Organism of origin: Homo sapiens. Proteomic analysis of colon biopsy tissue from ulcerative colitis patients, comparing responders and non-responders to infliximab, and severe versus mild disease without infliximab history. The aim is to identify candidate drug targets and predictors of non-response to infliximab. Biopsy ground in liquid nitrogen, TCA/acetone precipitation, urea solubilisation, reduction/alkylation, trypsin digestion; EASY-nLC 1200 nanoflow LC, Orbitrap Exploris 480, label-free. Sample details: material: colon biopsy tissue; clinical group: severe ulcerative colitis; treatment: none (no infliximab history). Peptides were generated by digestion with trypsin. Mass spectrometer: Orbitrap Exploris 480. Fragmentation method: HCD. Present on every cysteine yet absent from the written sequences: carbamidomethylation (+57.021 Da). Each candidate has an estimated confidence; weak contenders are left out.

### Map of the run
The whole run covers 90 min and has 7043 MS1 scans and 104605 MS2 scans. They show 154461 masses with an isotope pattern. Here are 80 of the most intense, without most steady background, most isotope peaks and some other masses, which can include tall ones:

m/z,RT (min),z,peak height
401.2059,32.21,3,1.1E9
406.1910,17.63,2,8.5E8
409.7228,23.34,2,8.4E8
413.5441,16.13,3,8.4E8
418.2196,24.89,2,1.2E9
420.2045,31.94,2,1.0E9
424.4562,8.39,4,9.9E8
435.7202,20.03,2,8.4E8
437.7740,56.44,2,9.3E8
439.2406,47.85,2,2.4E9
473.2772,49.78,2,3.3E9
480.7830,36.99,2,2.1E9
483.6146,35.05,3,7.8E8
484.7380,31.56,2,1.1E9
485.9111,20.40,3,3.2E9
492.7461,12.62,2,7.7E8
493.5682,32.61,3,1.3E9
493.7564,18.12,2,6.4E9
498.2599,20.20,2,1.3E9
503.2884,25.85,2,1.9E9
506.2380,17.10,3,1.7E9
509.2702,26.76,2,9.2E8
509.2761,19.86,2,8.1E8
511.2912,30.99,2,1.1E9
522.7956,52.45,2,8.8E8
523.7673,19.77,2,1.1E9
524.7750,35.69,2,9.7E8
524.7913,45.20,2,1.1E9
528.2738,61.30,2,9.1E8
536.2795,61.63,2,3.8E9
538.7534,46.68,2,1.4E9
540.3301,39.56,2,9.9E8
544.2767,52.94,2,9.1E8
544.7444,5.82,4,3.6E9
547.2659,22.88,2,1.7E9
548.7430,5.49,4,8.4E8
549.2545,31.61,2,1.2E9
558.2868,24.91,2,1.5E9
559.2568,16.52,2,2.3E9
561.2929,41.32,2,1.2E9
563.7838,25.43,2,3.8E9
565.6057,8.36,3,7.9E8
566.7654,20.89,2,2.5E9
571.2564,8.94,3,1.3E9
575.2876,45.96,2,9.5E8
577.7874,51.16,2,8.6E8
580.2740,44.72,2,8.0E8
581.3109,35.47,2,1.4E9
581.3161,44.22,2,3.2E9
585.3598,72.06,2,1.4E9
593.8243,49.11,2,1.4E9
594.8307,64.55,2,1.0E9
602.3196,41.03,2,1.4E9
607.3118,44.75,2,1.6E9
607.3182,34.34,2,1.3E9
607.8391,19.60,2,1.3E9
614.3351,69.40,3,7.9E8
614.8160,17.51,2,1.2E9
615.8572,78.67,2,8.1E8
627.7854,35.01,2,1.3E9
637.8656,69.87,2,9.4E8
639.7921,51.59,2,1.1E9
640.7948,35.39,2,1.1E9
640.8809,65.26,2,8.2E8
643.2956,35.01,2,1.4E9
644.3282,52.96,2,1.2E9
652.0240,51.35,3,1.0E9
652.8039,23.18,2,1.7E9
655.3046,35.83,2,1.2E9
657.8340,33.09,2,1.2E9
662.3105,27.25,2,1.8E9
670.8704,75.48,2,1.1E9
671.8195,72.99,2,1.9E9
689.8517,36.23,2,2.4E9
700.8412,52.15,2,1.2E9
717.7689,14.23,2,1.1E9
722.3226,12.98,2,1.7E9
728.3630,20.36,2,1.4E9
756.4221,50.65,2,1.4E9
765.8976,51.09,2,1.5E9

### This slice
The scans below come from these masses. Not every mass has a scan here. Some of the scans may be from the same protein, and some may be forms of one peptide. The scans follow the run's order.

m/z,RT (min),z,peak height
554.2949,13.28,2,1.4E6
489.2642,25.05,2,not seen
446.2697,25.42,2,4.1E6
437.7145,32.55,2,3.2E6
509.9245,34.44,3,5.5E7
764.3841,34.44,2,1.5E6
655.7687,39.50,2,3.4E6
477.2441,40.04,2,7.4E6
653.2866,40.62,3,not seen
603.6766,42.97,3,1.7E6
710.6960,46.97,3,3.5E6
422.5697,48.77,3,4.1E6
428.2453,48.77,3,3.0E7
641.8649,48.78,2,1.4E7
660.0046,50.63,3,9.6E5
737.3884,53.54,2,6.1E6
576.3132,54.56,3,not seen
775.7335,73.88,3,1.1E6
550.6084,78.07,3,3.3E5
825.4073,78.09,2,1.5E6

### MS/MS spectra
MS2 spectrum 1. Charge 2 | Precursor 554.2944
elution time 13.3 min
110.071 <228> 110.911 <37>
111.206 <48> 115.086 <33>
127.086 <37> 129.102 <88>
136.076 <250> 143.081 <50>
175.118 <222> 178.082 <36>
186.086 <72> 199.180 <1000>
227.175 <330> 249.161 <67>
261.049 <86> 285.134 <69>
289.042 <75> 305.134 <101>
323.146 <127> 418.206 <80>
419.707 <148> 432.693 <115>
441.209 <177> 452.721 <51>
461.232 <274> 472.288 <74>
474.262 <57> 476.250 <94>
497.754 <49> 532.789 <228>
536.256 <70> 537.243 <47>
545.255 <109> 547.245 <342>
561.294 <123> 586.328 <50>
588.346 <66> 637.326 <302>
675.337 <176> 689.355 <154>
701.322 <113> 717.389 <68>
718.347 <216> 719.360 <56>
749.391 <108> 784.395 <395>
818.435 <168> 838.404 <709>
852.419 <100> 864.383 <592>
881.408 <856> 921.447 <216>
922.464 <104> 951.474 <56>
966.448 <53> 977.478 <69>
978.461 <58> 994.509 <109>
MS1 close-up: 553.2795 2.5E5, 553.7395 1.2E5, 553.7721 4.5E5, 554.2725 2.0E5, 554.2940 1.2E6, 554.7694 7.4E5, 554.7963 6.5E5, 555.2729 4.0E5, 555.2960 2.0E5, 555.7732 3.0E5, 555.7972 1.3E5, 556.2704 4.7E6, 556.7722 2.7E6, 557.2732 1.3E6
Labelled peaks: y1 +R (175.118), y3 +NE (418.206), y4 +E (547.245), y5 +K[+43.0058] (718.347), y6 +Y (881.408), y6++ (441.209), y7 +I (994.509), y7++ (497.754), b2 +II (227.175), y5-NH3 (701.322), y6-NH3 (864.383), y6-NH3++ (432.693), y7-NH3 (977.478), a2 (199.180), imm(Y) (136.076)
Proposed sequence: IIYK[+43.0058]ENER - 0.90
From: Complement factor H (CFH, P08603)

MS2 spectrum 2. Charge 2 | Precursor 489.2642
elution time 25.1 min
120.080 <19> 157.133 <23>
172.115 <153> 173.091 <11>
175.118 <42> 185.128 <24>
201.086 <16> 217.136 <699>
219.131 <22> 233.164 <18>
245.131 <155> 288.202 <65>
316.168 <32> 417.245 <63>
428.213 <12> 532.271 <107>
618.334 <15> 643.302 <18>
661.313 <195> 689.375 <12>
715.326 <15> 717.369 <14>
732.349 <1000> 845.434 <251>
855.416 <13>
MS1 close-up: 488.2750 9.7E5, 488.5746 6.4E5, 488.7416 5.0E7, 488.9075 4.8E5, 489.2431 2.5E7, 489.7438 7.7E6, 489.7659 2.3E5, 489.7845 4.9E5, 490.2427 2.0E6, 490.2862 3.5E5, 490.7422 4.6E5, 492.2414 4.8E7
Labelled peaks: none made
Proposed sequence: unassigned

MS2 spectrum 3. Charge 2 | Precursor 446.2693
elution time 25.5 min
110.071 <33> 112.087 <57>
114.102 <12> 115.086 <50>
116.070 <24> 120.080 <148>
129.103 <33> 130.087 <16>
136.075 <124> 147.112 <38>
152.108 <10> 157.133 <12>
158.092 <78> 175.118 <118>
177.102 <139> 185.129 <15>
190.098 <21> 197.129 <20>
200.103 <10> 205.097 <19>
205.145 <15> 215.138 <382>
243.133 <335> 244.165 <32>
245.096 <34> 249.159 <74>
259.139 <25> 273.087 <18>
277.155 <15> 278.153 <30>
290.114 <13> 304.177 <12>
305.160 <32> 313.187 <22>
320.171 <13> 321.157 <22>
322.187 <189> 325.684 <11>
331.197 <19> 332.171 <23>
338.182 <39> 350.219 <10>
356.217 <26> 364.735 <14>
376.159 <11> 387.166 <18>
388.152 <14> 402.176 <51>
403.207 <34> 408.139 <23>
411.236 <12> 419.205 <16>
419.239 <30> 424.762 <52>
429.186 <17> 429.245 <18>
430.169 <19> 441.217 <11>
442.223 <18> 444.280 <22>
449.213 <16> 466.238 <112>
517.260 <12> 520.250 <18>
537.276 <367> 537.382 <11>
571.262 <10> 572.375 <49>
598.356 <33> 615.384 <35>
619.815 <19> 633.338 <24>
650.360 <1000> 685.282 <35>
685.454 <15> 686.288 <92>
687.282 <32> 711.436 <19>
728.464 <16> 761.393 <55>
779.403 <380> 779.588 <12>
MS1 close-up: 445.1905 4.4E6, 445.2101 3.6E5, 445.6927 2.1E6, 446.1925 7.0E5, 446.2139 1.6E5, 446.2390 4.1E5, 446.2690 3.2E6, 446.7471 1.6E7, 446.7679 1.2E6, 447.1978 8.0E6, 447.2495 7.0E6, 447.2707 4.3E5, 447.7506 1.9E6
Labelled peaks: y1 +K (147.112), y2 +P (244.165), y3 +S (331.197), y4 +L (444.280), y5 +K[+43.0058] (615.384), y6 +L (728.464), y6++ (364.735), b2 +YL (277.155), y1-H2O (129.103), y1-NH3 (130.087), y3-H2O (313.187), y5-NH3 (598.356), y6-NH3 (711.436), y6-NH3++ (356.217), b2-H2O (259.139), a2 (249.159), imm(Y) (136.075)
Proposed sequence: YLK[+43.0058]LSPK - 0.40
From: Chloride intracellular channel protein 4 (CLIC4, Q9Y696), if the peptide is right

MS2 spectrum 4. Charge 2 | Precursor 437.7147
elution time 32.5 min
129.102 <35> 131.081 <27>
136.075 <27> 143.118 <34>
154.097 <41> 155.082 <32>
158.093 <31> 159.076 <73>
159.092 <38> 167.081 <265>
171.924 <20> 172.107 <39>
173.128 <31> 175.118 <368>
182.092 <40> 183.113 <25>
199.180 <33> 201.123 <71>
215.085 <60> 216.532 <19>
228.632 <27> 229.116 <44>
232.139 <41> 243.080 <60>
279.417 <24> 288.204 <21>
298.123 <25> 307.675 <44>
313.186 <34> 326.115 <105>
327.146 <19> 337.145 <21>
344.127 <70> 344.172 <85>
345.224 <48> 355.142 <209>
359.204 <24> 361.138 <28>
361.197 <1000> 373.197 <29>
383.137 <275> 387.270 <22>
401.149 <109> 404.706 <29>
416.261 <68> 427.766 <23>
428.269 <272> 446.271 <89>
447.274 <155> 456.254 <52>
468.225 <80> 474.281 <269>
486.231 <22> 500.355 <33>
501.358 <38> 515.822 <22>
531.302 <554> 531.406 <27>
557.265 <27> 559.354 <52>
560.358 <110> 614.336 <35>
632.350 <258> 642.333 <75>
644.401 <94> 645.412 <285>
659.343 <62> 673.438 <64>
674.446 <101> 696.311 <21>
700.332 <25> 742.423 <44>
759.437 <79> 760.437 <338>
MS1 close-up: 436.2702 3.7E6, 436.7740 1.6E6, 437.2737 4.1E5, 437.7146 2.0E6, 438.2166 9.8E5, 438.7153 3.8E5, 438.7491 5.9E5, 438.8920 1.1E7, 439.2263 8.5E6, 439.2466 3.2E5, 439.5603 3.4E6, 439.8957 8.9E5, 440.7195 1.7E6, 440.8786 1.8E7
Labelled peaks: y1 +R (175.118), y2 +W (361.197), y3 +I (474.281), y4 +G (531.302), y5 +T (632.350), b2 +[-18.0106]-EM (243.080), b3 +T (344.127), b4 +G (401.149), y1-NH3 (158.093), y2-NH3 (344.172), y5-H2O (614.336), y5-H2O++ (307.675), y6-H2O++ (373.197), b3-H2O (326.115), b4-H2O (383.137), a2 (215.085), int. TG-CO (131.081), int. TG (159.076), imm(W) (159.092)
Proposed sequence: [-18.0106]-EMTGIWR - 0.65; or [-18.0106]-EMTGLWR - 0.05
The I/L forms fit the peaks equally well.
From: Chloride intracellular channel protein 4 (CLIC4, Q9Y696) (or a close relative), if the peptide is right

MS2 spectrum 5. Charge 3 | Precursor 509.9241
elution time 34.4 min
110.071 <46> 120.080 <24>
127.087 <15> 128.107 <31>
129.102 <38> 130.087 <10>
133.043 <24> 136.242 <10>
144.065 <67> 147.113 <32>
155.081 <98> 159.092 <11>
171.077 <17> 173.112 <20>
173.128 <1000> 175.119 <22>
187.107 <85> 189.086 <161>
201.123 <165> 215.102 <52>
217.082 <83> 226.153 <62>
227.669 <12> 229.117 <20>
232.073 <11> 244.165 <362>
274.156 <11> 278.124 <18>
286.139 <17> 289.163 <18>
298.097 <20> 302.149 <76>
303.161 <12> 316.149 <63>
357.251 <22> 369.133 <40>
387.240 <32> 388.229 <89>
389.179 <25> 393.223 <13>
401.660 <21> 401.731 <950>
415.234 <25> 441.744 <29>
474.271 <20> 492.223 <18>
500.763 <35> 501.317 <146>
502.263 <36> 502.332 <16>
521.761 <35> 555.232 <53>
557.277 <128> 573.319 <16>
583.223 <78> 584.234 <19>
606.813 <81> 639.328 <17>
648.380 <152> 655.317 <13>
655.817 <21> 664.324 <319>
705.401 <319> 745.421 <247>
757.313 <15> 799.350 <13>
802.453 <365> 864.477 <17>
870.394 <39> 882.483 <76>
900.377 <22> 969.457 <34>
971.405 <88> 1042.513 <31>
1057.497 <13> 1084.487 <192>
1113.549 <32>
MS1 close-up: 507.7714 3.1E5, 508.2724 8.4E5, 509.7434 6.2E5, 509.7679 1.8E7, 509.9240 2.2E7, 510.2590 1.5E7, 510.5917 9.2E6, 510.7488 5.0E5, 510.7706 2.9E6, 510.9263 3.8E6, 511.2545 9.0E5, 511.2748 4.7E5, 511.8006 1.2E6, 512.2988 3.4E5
Labelled peaks: y1 +K (147.113), y2 +P (244.165), y3 +L (357.251), y6 +GYA (648.380), y7 +P (745.421), y8 +H (882.483), y8++ (441.744), y9 +C (1042.513), y9++ (521.761), y10 +A (1113.549), y10++ (557.277), y11++ +V (606.813), y12++ +D (664.324), b2 +SI (201.123), b3 +D (316.149), y1-H2O (129.102), y1-NH3 (130.087), y2-H2O (226.153), y12-H2O++ (655.317), y12-NH3++ (655.817), a2 (173.128), int. PG-CO (127.087), int. PG (155.081), int. DV-CO (187.107), int. DV (215.102), int. ID (229.117), int. AC (232.073), int. DVA (286.139), int. CH (298.097), int. ACH (369.133), int. PGYA (389.179), int. PGYAL (502.263), imm(H) (110.071), imm(C(cam)) (133.043)
Proposed sequence: SIDVACHPGYALPK - 0.99
From: Complement factor H (CFH, P08603)
Probably co-isolated: DTPGFIVNR, 2+, precursor 509.77. Ions: y1 (175.119), b2 (217.082), y2 (289.163), y3 (388.229), y4 (501.317), y6 (705.401), y7 (802.453)

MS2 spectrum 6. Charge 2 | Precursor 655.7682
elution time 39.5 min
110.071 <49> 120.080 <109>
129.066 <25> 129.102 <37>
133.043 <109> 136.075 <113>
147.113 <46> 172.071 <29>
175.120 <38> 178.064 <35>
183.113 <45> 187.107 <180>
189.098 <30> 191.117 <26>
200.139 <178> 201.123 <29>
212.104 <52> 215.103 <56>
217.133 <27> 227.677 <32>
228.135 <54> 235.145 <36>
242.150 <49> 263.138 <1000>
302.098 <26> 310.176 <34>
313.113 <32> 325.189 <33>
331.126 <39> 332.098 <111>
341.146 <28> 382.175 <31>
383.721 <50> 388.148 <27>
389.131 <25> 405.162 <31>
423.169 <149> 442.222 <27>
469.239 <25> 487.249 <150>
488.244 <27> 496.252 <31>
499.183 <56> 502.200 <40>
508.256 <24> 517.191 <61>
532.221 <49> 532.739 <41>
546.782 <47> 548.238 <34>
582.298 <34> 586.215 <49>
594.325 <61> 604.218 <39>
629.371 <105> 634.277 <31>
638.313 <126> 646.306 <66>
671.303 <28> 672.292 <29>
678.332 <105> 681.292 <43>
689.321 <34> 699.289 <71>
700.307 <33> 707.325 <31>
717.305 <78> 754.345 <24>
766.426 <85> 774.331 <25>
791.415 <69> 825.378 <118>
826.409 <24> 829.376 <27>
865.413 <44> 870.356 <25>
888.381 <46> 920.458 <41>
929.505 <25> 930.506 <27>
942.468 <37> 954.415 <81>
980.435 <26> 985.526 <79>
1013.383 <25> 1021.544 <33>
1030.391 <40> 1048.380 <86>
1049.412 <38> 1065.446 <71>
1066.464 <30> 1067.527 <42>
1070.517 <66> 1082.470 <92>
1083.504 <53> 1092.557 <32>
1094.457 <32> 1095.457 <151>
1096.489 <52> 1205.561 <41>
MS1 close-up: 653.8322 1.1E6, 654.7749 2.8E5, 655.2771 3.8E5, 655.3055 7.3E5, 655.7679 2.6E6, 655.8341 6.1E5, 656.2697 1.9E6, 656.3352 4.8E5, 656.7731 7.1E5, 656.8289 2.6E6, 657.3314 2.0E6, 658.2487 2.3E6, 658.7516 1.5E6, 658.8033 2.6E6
Labelled peaks: y2 +PF (263.138), y3 +C (423.169), y6 +IGN (707.325), y10 (1095.457), b2 +AG (129.066), b4 +SD (331.126), b5 +G (388.148), b6 +E (517.191), b7 +S (604.218), b8 +I (717.305), b9 +G (774.331), b10 +N (888.381), b11 +C (1048.380), y3-H2O (405.162), b4-H2O (313.113), b6-H2O (499.183), b7-H2O (586.215), b8-H2O (699.289), b10-H2O (870.356), b11-H2O (1030.391), int. DGE (302.098), int. SDGE (389.131), imm(F) (120.080), imm(C(cam)) (133.043)
Proposed sequence: AGSDGESIGNCPF - 0.99
From: Chloride intracellular channel protein 4 (CLIC4, Q9Y696) (or a close relative)

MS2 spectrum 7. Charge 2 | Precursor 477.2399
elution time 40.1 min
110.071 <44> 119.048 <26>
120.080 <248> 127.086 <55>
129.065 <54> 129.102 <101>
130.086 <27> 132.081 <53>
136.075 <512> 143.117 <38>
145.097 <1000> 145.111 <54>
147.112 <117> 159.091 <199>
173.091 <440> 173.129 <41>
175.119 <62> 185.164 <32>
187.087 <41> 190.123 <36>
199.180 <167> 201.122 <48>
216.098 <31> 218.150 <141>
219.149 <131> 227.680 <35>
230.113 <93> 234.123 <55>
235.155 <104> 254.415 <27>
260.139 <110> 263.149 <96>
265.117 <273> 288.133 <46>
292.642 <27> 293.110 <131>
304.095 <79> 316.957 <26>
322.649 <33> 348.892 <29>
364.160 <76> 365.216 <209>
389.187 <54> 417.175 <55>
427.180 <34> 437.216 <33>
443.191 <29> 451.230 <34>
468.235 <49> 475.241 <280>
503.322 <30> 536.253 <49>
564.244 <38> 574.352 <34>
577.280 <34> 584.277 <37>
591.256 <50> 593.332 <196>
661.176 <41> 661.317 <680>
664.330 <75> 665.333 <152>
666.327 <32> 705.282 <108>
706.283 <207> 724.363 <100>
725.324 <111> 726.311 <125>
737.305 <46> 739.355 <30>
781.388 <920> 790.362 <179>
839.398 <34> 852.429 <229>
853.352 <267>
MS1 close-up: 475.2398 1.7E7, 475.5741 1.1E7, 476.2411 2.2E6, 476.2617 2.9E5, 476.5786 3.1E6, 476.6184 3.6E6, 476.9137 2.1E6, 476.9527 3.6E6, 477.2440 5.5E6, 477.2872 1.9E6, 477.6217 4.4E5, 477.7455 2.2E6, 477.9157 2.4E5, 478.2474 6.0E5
Labelled peaks: y1 +K (147.112), y2 +A (218.150), y3 +F (365.216), y5 +DI (593.332), y6 +M (724.363), y7 +G (781.388), y8 +A (852.429), b2 +TA (173.091), b3 +G (230.113), y1-H2O (129.102), y1-NH3 (130.086), y2-NH3 (201.122), a2 (145.097), parent-H2O++ (468.235), int. AG (129.065), int. GMD (304.095), imm(F) (120.080)
Proposed sequence: TAGMDIFAK - 0.99
From: Chloride intracellular channel protein 4 (CLIC4, Q9Y696)

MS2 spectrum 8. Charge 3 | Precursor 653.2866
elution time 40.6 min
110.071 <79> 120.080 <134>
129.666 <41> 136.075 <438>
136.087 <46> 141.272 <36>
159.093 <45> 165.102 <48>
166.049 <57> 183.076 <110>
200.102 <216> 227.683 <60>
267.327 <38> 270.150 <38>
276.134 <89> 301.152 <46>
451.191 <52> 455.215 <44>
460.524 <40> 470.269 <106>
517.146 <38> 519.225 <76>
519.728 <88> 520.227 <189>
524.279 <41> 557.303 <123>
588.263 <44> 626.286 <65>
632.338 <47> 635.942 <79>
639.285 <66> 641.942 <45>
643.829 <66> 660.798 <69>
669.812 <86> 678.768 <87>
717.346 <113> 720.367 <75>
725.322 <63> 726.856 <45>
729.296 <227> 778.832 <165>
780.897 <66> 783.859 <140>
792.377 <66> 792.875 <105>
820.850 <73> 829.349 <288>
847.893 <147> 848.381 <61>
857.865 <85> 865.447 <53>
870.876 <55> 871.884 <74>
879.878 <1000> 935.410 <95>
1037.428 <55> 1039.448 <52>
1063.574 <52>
Labelled peaks: y4 (470.269), y5 +S (557.303), y11++ (678.768), y12++ +T (729.296), y13++ +V (778.832), y14++ +T (829.349), y15++ +T (879.878), b2 +AQ (200.102), b3 +T (301.152), y5-H2O++ (270.150), y15-H2O++ (870.876), b2-NH3 (183.076), imm(W) (159.093)
Proposed sequence: AQTTVTCMENGWSPTPR and a sodium ion in place of a proton (+21.982 Da), position not fixed by the fragments - 0.40
From: Complement factor H (CFH, P08603), if the peptide is right

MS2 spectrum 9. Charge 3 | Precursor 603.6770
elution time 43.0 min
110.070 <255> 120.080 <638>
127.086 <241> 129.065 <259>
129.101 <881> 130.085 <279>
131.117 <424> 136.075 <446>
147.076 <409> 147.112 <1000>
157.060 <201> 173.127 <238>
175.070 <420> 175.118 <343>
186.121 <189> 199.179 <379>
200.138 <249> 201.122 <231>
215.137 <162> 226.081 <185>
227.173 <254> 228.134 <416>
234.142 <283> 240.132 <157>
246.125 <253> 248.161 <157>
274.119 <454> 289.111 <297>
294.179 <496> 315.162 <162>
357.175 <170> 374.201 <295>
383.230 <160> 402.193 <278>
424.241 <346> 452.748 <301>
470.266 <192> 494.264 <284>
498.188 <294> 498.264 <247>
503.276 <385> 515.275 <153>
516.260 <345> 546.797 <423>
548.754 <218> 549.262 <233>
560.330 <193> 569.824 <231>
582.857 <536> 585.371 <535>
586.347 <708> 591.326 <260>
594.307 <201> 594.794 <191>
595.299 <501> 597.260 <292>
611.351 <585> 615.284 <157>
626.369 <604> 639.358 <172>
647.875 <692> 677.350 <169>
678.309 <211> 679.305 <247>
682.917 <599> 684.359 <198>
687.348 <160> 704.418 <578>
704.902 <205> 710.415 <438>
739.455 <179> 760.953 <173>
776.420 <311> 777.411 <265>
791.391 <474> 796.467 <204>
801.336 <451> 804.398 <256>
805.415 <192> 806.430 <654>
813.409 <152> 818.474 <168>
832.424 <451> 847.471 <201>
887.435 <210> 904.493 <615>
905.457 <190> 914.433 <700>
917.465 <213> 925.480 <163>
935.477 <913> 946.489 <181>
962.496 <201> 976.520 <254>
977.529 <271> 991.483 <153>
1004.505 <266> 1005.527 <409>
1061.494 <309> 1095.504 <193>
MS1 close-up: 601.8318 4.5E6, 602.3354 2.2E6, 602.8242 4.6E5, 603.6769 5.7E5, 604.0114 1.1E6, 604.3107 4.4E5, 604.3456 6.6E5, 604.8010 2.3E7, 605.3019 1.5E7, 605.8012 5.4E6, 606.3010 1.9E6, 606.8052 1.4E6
Labelled peaks: y1 +K (147.112), y7++ (470.266), y9++ +LE (591.326), y10++ +I (647.875), y11++ +I (704.418), y12++ +L (760.953), b2 +SS (175.070), b3 +N (289.111), b4 +L (402.193), b5 +I (515.275), y1-H2O (129.101), y1-NH3 (130.085), y10-NH3++ (639.358), b2-H2O (157.060), a2 (147.076), a4 (374.201), imm(H) (110.070)
Proposed sequence: SSNLIILEEHLKNK[+43.0058]K - 0.45; or SSNLIILEEHLK[+43.0058]NKK - 0.35
Positional isomers that this scan does not fully resolve.
From: Complement factor H (CFH, P08603), if the peptide is right

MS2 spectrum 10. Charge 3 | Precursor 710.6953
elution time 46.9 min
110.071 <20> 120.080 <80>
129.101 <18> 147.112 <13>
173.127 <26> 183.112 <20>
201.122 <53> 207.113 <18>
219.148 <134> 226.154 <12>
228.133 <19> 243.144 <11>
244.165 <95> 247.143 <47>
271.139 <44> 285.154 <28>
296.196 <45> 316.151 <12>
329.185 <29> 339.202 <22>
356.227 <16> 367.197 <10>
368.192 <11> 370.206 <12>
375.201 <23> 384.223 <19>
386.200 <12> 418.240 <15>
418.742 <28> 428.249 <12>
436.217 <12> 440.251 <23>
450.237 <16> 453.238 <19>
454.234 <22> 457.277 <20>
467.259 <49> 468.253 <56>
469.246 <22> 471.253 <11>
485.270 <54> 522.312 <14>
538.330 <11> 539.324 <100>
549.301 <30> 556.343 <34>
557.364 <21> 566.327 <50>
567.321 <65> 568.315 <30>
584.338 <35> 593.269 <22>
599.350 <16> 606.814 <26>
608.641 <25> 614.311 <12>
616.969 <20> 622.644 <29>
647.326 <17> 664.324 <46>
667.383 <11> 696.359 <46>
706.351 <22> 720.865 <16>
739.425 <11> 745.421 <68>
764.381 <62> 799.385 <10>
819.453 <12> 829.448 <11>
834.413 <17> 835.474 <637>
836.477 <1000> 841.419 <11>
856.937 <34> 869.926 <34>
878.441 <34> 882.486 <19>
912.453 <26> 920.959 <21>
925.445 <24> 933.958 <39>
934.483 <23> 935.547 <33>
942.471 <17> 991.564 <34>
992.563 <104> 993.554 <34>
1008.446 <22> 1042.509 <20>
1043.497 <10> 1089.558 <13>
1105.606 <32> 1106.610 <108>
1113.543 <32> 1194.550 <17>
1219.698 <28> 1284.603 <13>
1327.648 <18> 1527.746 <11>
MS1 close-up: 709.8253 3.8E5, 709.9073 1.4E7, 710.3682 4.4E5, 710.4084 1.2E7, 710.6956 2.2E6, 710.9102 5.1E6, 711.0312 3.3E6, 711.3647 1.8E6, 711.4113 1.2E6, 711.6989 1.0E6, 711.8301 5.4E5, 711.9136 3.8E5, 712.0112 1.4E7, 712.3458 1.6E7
Relative to scan 5, this peptide measures about 602.31 Da heavier. The peaks in common include scan 5's y1, y2, y7, y8, y9, y10, y11++ and y12++.
Labelled peaks: y1 +K (147.112), y2 +P (244.165), y7 (745.421), y8 +H (882.486), y9 +C (1042.509), y10 +A (1113.543), y11++ +V (606.814), y12 +D (1327.648), y12++ (664.324), y13++ +I (720.865), y14 +S (1527.746), y14++ (764.381), y16++ +GK[+43.0058] (878.441), y17++ +Q (942.471), b2 +FV (247.143), b3 +Q (375.201), y1-H2O (129.101), y2-H2O (226.154), y15-NH3++ (841.419), y16-NH3++ (869.926), y17-NH3++ (933.958), a2 (219.148), imm(H) (110.071), imm(F) (120.080)
Proposed sequence: FVQGK[+43.0058]SIDVACHPGYALPK - 0.90
From: Complement factor H (CFH, P08603)

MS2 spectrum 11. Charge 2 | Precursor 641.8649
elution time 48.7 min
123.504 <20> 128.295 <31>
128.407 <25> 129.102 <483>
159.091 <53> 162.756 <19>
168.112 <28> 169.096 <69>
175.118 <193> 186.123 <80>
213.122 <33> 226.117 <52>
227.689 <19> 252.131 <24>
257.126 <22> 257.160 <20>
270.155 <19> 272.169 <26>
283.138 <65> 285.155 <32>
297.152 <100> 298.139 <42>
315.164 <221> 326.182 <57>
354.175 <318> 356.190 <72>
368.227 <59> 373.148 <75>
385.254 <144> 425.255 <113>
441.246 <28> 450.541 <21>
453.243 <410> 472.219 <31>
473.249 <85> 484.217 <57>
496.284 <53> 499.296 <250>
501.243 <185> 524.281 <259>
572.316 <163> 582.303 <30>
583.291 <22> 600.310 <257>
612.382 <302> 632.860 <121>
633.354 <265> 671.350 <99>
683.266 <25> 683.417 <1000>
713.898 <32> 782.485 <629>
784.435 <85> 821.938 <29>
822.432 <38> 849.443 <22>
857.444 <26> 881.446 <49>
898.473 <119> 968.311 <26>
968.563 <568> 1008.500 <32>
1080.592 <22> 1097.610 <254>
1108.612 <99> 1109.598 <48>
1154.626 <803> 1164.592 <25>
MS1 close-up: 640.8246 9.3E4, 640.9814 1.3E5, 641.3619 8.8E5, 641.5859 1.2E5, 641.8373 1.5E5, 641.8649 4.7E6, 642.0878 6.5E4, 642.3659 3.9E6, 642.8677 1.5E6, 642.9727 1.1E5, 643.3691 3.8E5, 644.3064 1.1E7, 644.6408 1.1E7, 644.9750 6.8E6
Labelled peaks: y1 +R (175.118), y3 +PL (385.254), y4 +N (499.296), y5 +L (612.382), y6 +A (683.417), y7 +V (782.485), y8 +W (968.563), y9 +E (1097.610), y10 +G (1154.626), b2 +KG (186.123), b3 +E (315.164), b4 +W (501.243), b5 +V (600.310), b6 +A (671.350), b7 +L (784.435), b8 +N (898.473), b10 +PL (1108.612), y3-NH3 (368.227), b2-H2O (168.112), b2-NH3 (169.096), b3-H2O (297.152), b3-NH3 (298.139), b4-NH3 (484.217), b5-H2O (582.303), b8-NH3 (881.446), a4 (473.249), a5 (572.316), parent-H2O++ (632.860), parent-NH3++ (633.354), int. GEW (373.148), int. GEWV (472.219), imm(W) (159.091)
Proposed sequence: KGEWVALNPLR - 0.99
From: Complement factor H (CFH, P08603)

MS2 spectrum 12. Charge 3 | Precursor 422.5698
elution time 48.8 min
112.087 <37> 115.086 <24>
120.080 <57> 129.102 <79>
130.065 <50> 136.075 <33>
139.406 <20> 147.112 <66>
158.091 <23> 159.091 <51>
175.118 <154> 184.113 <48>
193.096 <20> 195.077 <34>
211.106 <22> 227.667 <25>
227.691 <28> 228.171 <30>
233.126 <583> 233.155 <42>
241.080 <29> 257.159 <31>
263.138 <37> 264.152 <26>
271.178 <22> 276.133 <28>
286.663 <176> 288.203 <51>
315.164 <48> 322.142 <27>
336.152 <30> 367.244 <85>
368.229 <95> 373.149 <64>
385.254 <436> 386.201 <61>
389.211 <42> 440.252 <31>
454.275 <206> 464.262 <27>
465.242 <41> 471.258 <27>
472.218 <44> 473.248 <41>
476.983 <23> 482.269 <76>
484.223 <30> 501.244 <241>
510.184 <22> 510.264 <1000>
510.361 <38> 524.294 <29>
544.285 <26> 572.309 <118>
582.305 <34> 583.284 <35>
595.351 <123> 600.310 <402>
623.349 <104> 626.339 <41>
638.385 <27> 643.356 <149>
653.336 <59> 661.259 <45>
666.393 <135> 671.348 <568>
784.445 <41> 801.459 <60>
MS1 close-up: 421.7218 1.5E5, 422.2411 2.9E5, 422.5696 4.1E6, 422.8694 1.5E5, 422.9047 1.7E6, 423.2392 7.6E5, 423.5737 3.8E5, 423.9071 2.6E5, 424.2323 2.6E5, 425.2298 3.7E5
Relative to scan 11, the neutral mass is about 17.03 Da lighter. Shared peaks include scan 11's b3, b4, b5, b6, y1 and y3. Shifted by that mass: scan 11's y4 to 482.269, y5 to 595.351, y6 to 666.393.
Labelled peaks: y1 +R (175.118), y2 +L (288.203), y3 +P (385.254), y4 +N[-17.0265] (482.269), y5 +L (595.351), y6 +A (666.393), b3 +KGE (315.164), b4 +W (501.244), b5 +V (600.310), b6 +A (671.348), y1-NH3 (158.091), y2-NH3 (271.178), y3-H2O (367.244), y3-NH3 (368.229), y4-H2O (464.262), y4-NH3 (465.242), y4-NH3++ (233.126), b4-NH3 (484.223), b5-H2O (582.305), b5-NH3 (583.284), b6-H2O (653.336), a4 (473.248), a6 (643.356), int. N[-17.0265]P (195.077), int. LN[-17.0265] (211.106), int. GEW (373.149), int. GEWV (472.218), imm(R-NH3) (112.087), imm(W) (159.091)
Proposed sequence: KGEWVALN[-17.0265]PLR - 0.75
From: Complement factor H (CFH, P08603), if the peptide is right

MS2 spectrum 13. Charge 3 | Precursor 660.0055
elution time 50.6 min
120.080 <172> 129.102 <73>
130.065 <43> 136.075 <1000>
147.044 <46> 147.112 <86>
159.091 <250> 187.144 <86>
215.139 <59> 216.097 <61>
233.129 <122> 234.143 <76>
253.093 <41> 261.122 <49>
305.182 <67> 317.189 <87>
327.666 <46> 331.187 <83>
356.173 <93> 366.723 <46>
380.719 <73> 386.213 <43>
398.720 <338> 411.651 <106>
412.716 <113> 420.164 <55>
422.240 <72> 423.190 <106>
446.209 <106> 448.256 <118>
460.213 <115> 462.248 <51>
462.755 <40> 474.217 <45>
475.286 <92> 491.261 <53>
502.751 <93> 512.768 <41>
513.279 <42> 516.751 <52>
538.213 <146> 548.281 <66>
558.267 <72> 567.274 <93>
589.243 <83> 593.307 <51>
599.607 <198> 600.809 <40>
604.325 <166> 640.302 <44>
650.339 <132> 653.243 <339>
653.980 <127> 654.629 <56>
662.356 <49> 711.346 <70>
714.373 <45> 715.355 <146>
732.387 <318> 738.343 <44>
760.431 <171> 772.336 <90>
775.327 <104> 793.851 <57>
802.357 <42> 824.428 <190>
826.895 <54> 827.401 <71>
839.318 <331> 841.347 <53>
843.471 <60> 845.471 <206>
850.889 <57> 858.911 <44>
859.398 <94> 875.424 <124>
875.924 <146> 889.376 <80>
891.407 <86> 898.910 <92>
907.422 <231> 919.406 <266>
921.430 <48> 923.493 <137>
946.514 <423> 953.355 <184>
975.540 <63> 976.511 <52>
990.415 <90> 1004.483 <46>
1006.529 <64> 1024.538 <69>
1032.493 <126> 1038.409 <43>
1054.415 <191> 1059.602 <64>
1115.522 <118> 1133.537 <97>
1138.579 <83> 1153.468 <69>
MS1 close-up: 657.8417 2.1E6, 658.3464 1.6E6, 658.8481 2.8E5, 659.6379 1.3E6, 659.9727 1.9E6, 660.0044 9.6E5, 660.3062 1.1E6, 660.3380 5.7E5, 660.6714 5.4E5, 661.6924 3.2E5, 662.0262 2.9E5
Labelled peaks: y1 +K (147.112), y2 +S (234.143), y3 +A (305.182), y5 +GL (475.286), y6 +E (604.325), y7 +Q (732.387), y8 +I (845.471), y9 +T (946.514), y10 +L (1059.602), b4 (386.213), b7 +PEC (772.336), b8 +F (919.406), b8++ (460.213), b9 +L (1032.493), b9++ (516.751), b10 +T (1133.537), b10++ (567.274), y1-H2O (129.102), y7-H2O (714.373), y7-NH3 (715.355), b5-H2O++ (233.129), b10-H2O (1115.522), b10-H2O++ (558.267), a8 (891.407), imm(F) (120.080)
Proposed sequence: ATGRPECFLTIQEGLASK - 0.99
From: U3 small nucleolar ribonucleoprotein protein MPP10 (MPHOSPH10, O00566)

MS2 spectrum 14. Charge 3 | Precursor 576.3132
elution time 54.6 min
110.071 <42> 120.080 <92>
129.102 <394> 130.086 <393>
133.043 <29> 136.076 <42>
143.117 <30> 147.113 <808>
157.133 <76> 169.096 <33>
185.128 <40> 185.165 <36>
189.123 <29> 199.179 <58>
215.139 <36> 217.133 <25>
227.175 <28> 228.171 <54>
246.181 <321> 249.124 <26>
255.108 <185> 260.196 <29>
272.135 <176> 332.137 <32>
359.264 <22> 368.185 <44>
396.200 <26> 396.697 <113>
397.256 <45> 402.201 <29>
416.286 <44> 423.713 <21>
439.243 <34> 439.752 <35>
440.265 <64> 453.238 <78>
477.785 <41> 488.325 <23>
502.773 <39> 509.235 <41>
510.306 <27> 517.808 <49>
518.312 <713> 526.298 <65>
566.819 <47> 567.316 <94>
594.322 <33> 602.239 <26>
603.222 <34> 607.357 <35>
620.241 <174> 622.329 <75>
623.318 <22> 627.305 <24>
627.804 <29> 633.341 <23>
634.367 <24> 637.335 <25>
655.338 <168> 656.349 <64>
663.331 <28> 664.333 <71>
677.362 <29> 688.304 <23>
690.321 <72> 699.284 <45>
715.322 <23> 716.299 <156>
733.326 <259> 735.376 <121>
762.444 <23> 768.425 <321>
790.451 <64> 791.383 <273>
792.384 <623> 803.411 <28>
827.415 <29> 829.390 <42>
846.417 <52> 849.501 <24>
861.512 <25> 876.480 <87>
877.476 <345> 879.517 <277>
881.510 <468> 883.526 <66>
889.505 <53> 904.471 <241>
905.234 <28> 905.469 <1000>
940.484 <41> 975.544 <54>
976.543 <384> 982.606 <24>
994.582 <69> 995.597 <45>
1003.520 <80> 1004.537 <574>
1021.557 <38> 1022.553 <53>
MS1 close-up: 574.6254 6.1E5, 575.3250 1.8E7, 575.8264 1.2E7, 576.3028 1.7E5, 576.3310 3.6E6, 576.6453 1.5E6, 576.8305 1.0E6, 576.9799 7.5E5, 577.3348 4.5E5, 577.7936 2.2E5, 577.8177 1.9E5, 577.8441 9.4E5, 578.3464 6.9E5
Labelled peaks: y1 +K (147.113), y2 +L (260.196), y3 +H (397.256), y4 +E (526.298), y5 +E (655.338), y6 +L (768.425), y7 +I (881.510), y8 +I (994.582), y13++ (762.444), b2 +[+43.0058]-CK (332.137), b5 +SSN (620.241), b6 +L (733.326), b7 +I (846.417), b7++ (423.713), y1-H2O (129.102), y1-NH3 (130.086), y5-H2O (637.335), b5-H2O (602.239), b5-NH3 (603.222), b6-H2O (715.322), b6-NH3 (716.299), b7-NH3 (829.390), int. SSNL (402.201), int. LEEH (509.235), imm(H) (110.071), imm(C(cam)) (133.043)
Proposed sequence: [+43.0058]-CKSSNLIILEEHLK - 0.75; or CK[+43.0058]SSNLIILEEHLK - 0.15
Positional isomers that this scan does not fully resolve.
From: Complement factor H (CFH, P08603)

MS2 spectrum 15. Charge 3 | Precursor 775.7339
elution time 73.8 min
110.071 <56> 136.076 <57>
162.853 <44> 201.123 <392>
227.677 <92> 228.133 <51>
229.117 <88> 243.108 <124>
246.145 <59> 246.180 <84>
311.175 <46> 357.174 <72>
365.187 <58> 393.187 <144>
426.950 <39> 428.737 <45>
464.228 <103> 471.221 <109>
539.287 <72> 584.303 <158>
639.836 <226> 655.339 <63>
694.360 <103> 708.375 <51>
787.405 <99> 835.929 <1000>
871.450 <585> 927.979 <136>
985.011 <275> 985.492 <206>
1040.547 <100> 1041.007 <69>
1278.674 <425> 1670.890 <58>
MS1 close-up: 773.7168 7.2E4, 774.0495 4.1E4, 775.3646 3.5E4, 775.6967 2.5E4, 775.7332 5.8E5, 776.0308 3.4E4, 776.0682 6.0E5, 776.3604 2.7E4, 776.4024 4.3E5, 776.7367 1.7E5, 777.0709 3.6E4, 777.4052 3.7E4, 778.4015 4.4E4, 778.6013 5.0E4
Labelled peaks: y2 +VK (246.180), y11 (1278.674), y11++ (639.836), y12++ +H (708.375), y14++ +GT (787.405), y15++ +P (835.929), y16++ +A (871.450), y17++ +L (927.979), y18++ +N (985.011), b2 +DL (229.117), b3 +Q (357.174), b4 +N (471.221), b5 +L (584.303), b6 +A (655.339), a2 (201.123), int. NL (228.133), int. QN (243.108), int. PGTH (393.187), imm(H) (110.071)
Proposed sequence: DLQNLAPGTHPPFITFNSEVK - 0.90
From: Chloride intracellular channel protein 4 (CLIC4, Q9Y696)

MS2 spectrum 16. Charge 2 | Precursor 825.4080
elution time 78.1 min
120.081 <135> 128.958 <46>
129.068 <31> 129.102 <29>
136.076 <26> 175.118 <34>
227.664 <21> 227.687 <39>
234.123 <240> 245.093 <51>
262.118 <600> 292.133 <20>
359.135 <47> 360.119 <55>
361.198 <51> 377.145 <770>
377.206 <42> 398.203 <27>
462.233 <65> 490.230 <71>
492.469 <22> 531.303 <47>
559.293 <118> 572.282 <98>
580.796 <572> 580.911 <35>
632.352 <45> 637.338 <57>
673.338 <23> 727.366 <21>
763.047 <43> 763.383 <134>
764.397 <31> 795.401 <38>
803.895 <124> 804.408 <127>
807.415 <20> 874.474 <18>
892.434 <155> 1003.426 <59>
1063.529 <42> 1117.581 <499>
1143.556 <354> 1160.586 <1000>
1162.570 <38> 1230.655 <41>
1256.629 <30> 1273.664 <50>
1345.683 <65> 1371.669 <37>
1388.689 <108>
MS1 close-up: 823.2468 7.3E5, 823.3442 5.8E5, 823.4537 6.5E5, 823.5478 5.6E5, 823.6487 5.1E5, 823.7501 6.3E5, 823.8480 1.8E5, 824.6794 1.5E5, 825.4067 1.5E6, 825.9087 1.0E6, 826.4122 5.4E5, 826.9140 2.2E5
Labelled peaks: y1 +R (175.118), y2 +W (361.198), y4 +GI (531.303), y5 +T (632.352), y6 +M (763.383), y7 +E (892.434), y8 +K[+43.0058] (1063.529), y9 +P (1160.586), y9++ (580.796), y10 +I (1273.664), y10++ (637.338), y11 +D (1388.689), b2 +NF (262.118), b3 +D (377.145), b4 +I (490.230), y9-NH3 (1143.556), y9-NH3++ (572.282), y10-NH3 (1256.629), y11-NH3 (1371.669), b2-NH3 (245.093), b3-H2O (359.135), b3-NH3 (360.119), a2 (234.123), a4 (462.233), int. PK[+43.0058]E (398.203), imm(F) (120.081)
Proposed sequence: NFDIPK[+43.0058]EMTGIWR - 0.90
From: Chloride intracellular channel protein 4 (CLIC4, Q9Y696)

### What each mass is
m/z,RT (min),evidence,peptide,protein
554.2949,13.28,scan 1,IIYK[+43.0058]ENER,CFH
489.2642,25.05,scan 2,unassigned,-
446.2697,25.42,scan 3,YLK[+43.0058]LSPK (only a guess),"CLIC4, if the peptide is right"
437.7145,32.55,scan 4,[-18.0106]-EMTGIWR (uncertain),"CLIC4 (or a close relative), if the peptide is right"
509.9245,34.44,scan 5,SIDVACHPGYALPK,CFH
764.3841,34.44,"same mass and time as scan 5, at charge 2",SIDVACHPGYALPK,CFH
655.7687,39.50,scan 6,AGSDGESIGNCPF,CLIC4 (or a close relative)
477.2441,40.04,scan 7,TAGMDIFAK,CLIC4
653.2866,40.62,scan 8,AQTTVTCMENGWSPTPR + a sodium ion in place of a proton (+21.982 Da) (site open) (only a guess),"CFH, if the peptide is right"
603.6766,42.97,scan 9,SSNLIILEEHLKNK[+43.0058]K (only a guess),"CFH, if the peptide is right"
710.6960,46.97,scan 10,FVQGK[+43.0058]SIDVACHPGYALPK,CFH
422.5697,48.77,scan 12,KGEWVALN[-17.0265]PLR (uncertain),"CFH, if the peptide is right"
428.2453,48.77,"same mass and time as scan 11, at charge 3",KGEWVALNPLR,CFH
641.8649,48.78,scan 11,KGEWVALNPLR,CFH
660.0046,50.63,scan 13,ATGRPECFLTIQEGLASK,MPHOSPH10
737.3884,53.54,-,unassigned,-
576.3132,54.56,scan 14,[+43.0058]-CKSSNLIILEEHLK (site uncertain),CFH
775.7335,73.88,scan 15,DLQNLAPGTHPPFITFNSEVK,CLIC4
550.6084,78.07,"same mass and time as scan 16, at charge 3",NFDIPK[+43.0058]EMTGIWR,CLIC4
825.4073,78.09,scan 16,NFDIPK[+43.0058]EMTGIWR,CLIC4

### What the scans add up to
- Scans 1, 5, 10, 11 and 14: 5 peptides of Complement factor H (CFH, P08603). These scans cover residues 68-78, 225-232, 406-424 and 753-766 of its 1231 residues. Scans 8, 9 and 12 may belong here too.
- Scans 6, 7, 15 and 16: 4 peptides of Chloride intracellular channel protein 4 (CLIC4, Q9Y696). These scans cover residues 25-37, 65-85, 116-124 and 207-219 of its 253 residues. 1 of the peptides could also come from a close relative. Scans 3 and 4 may belong here too.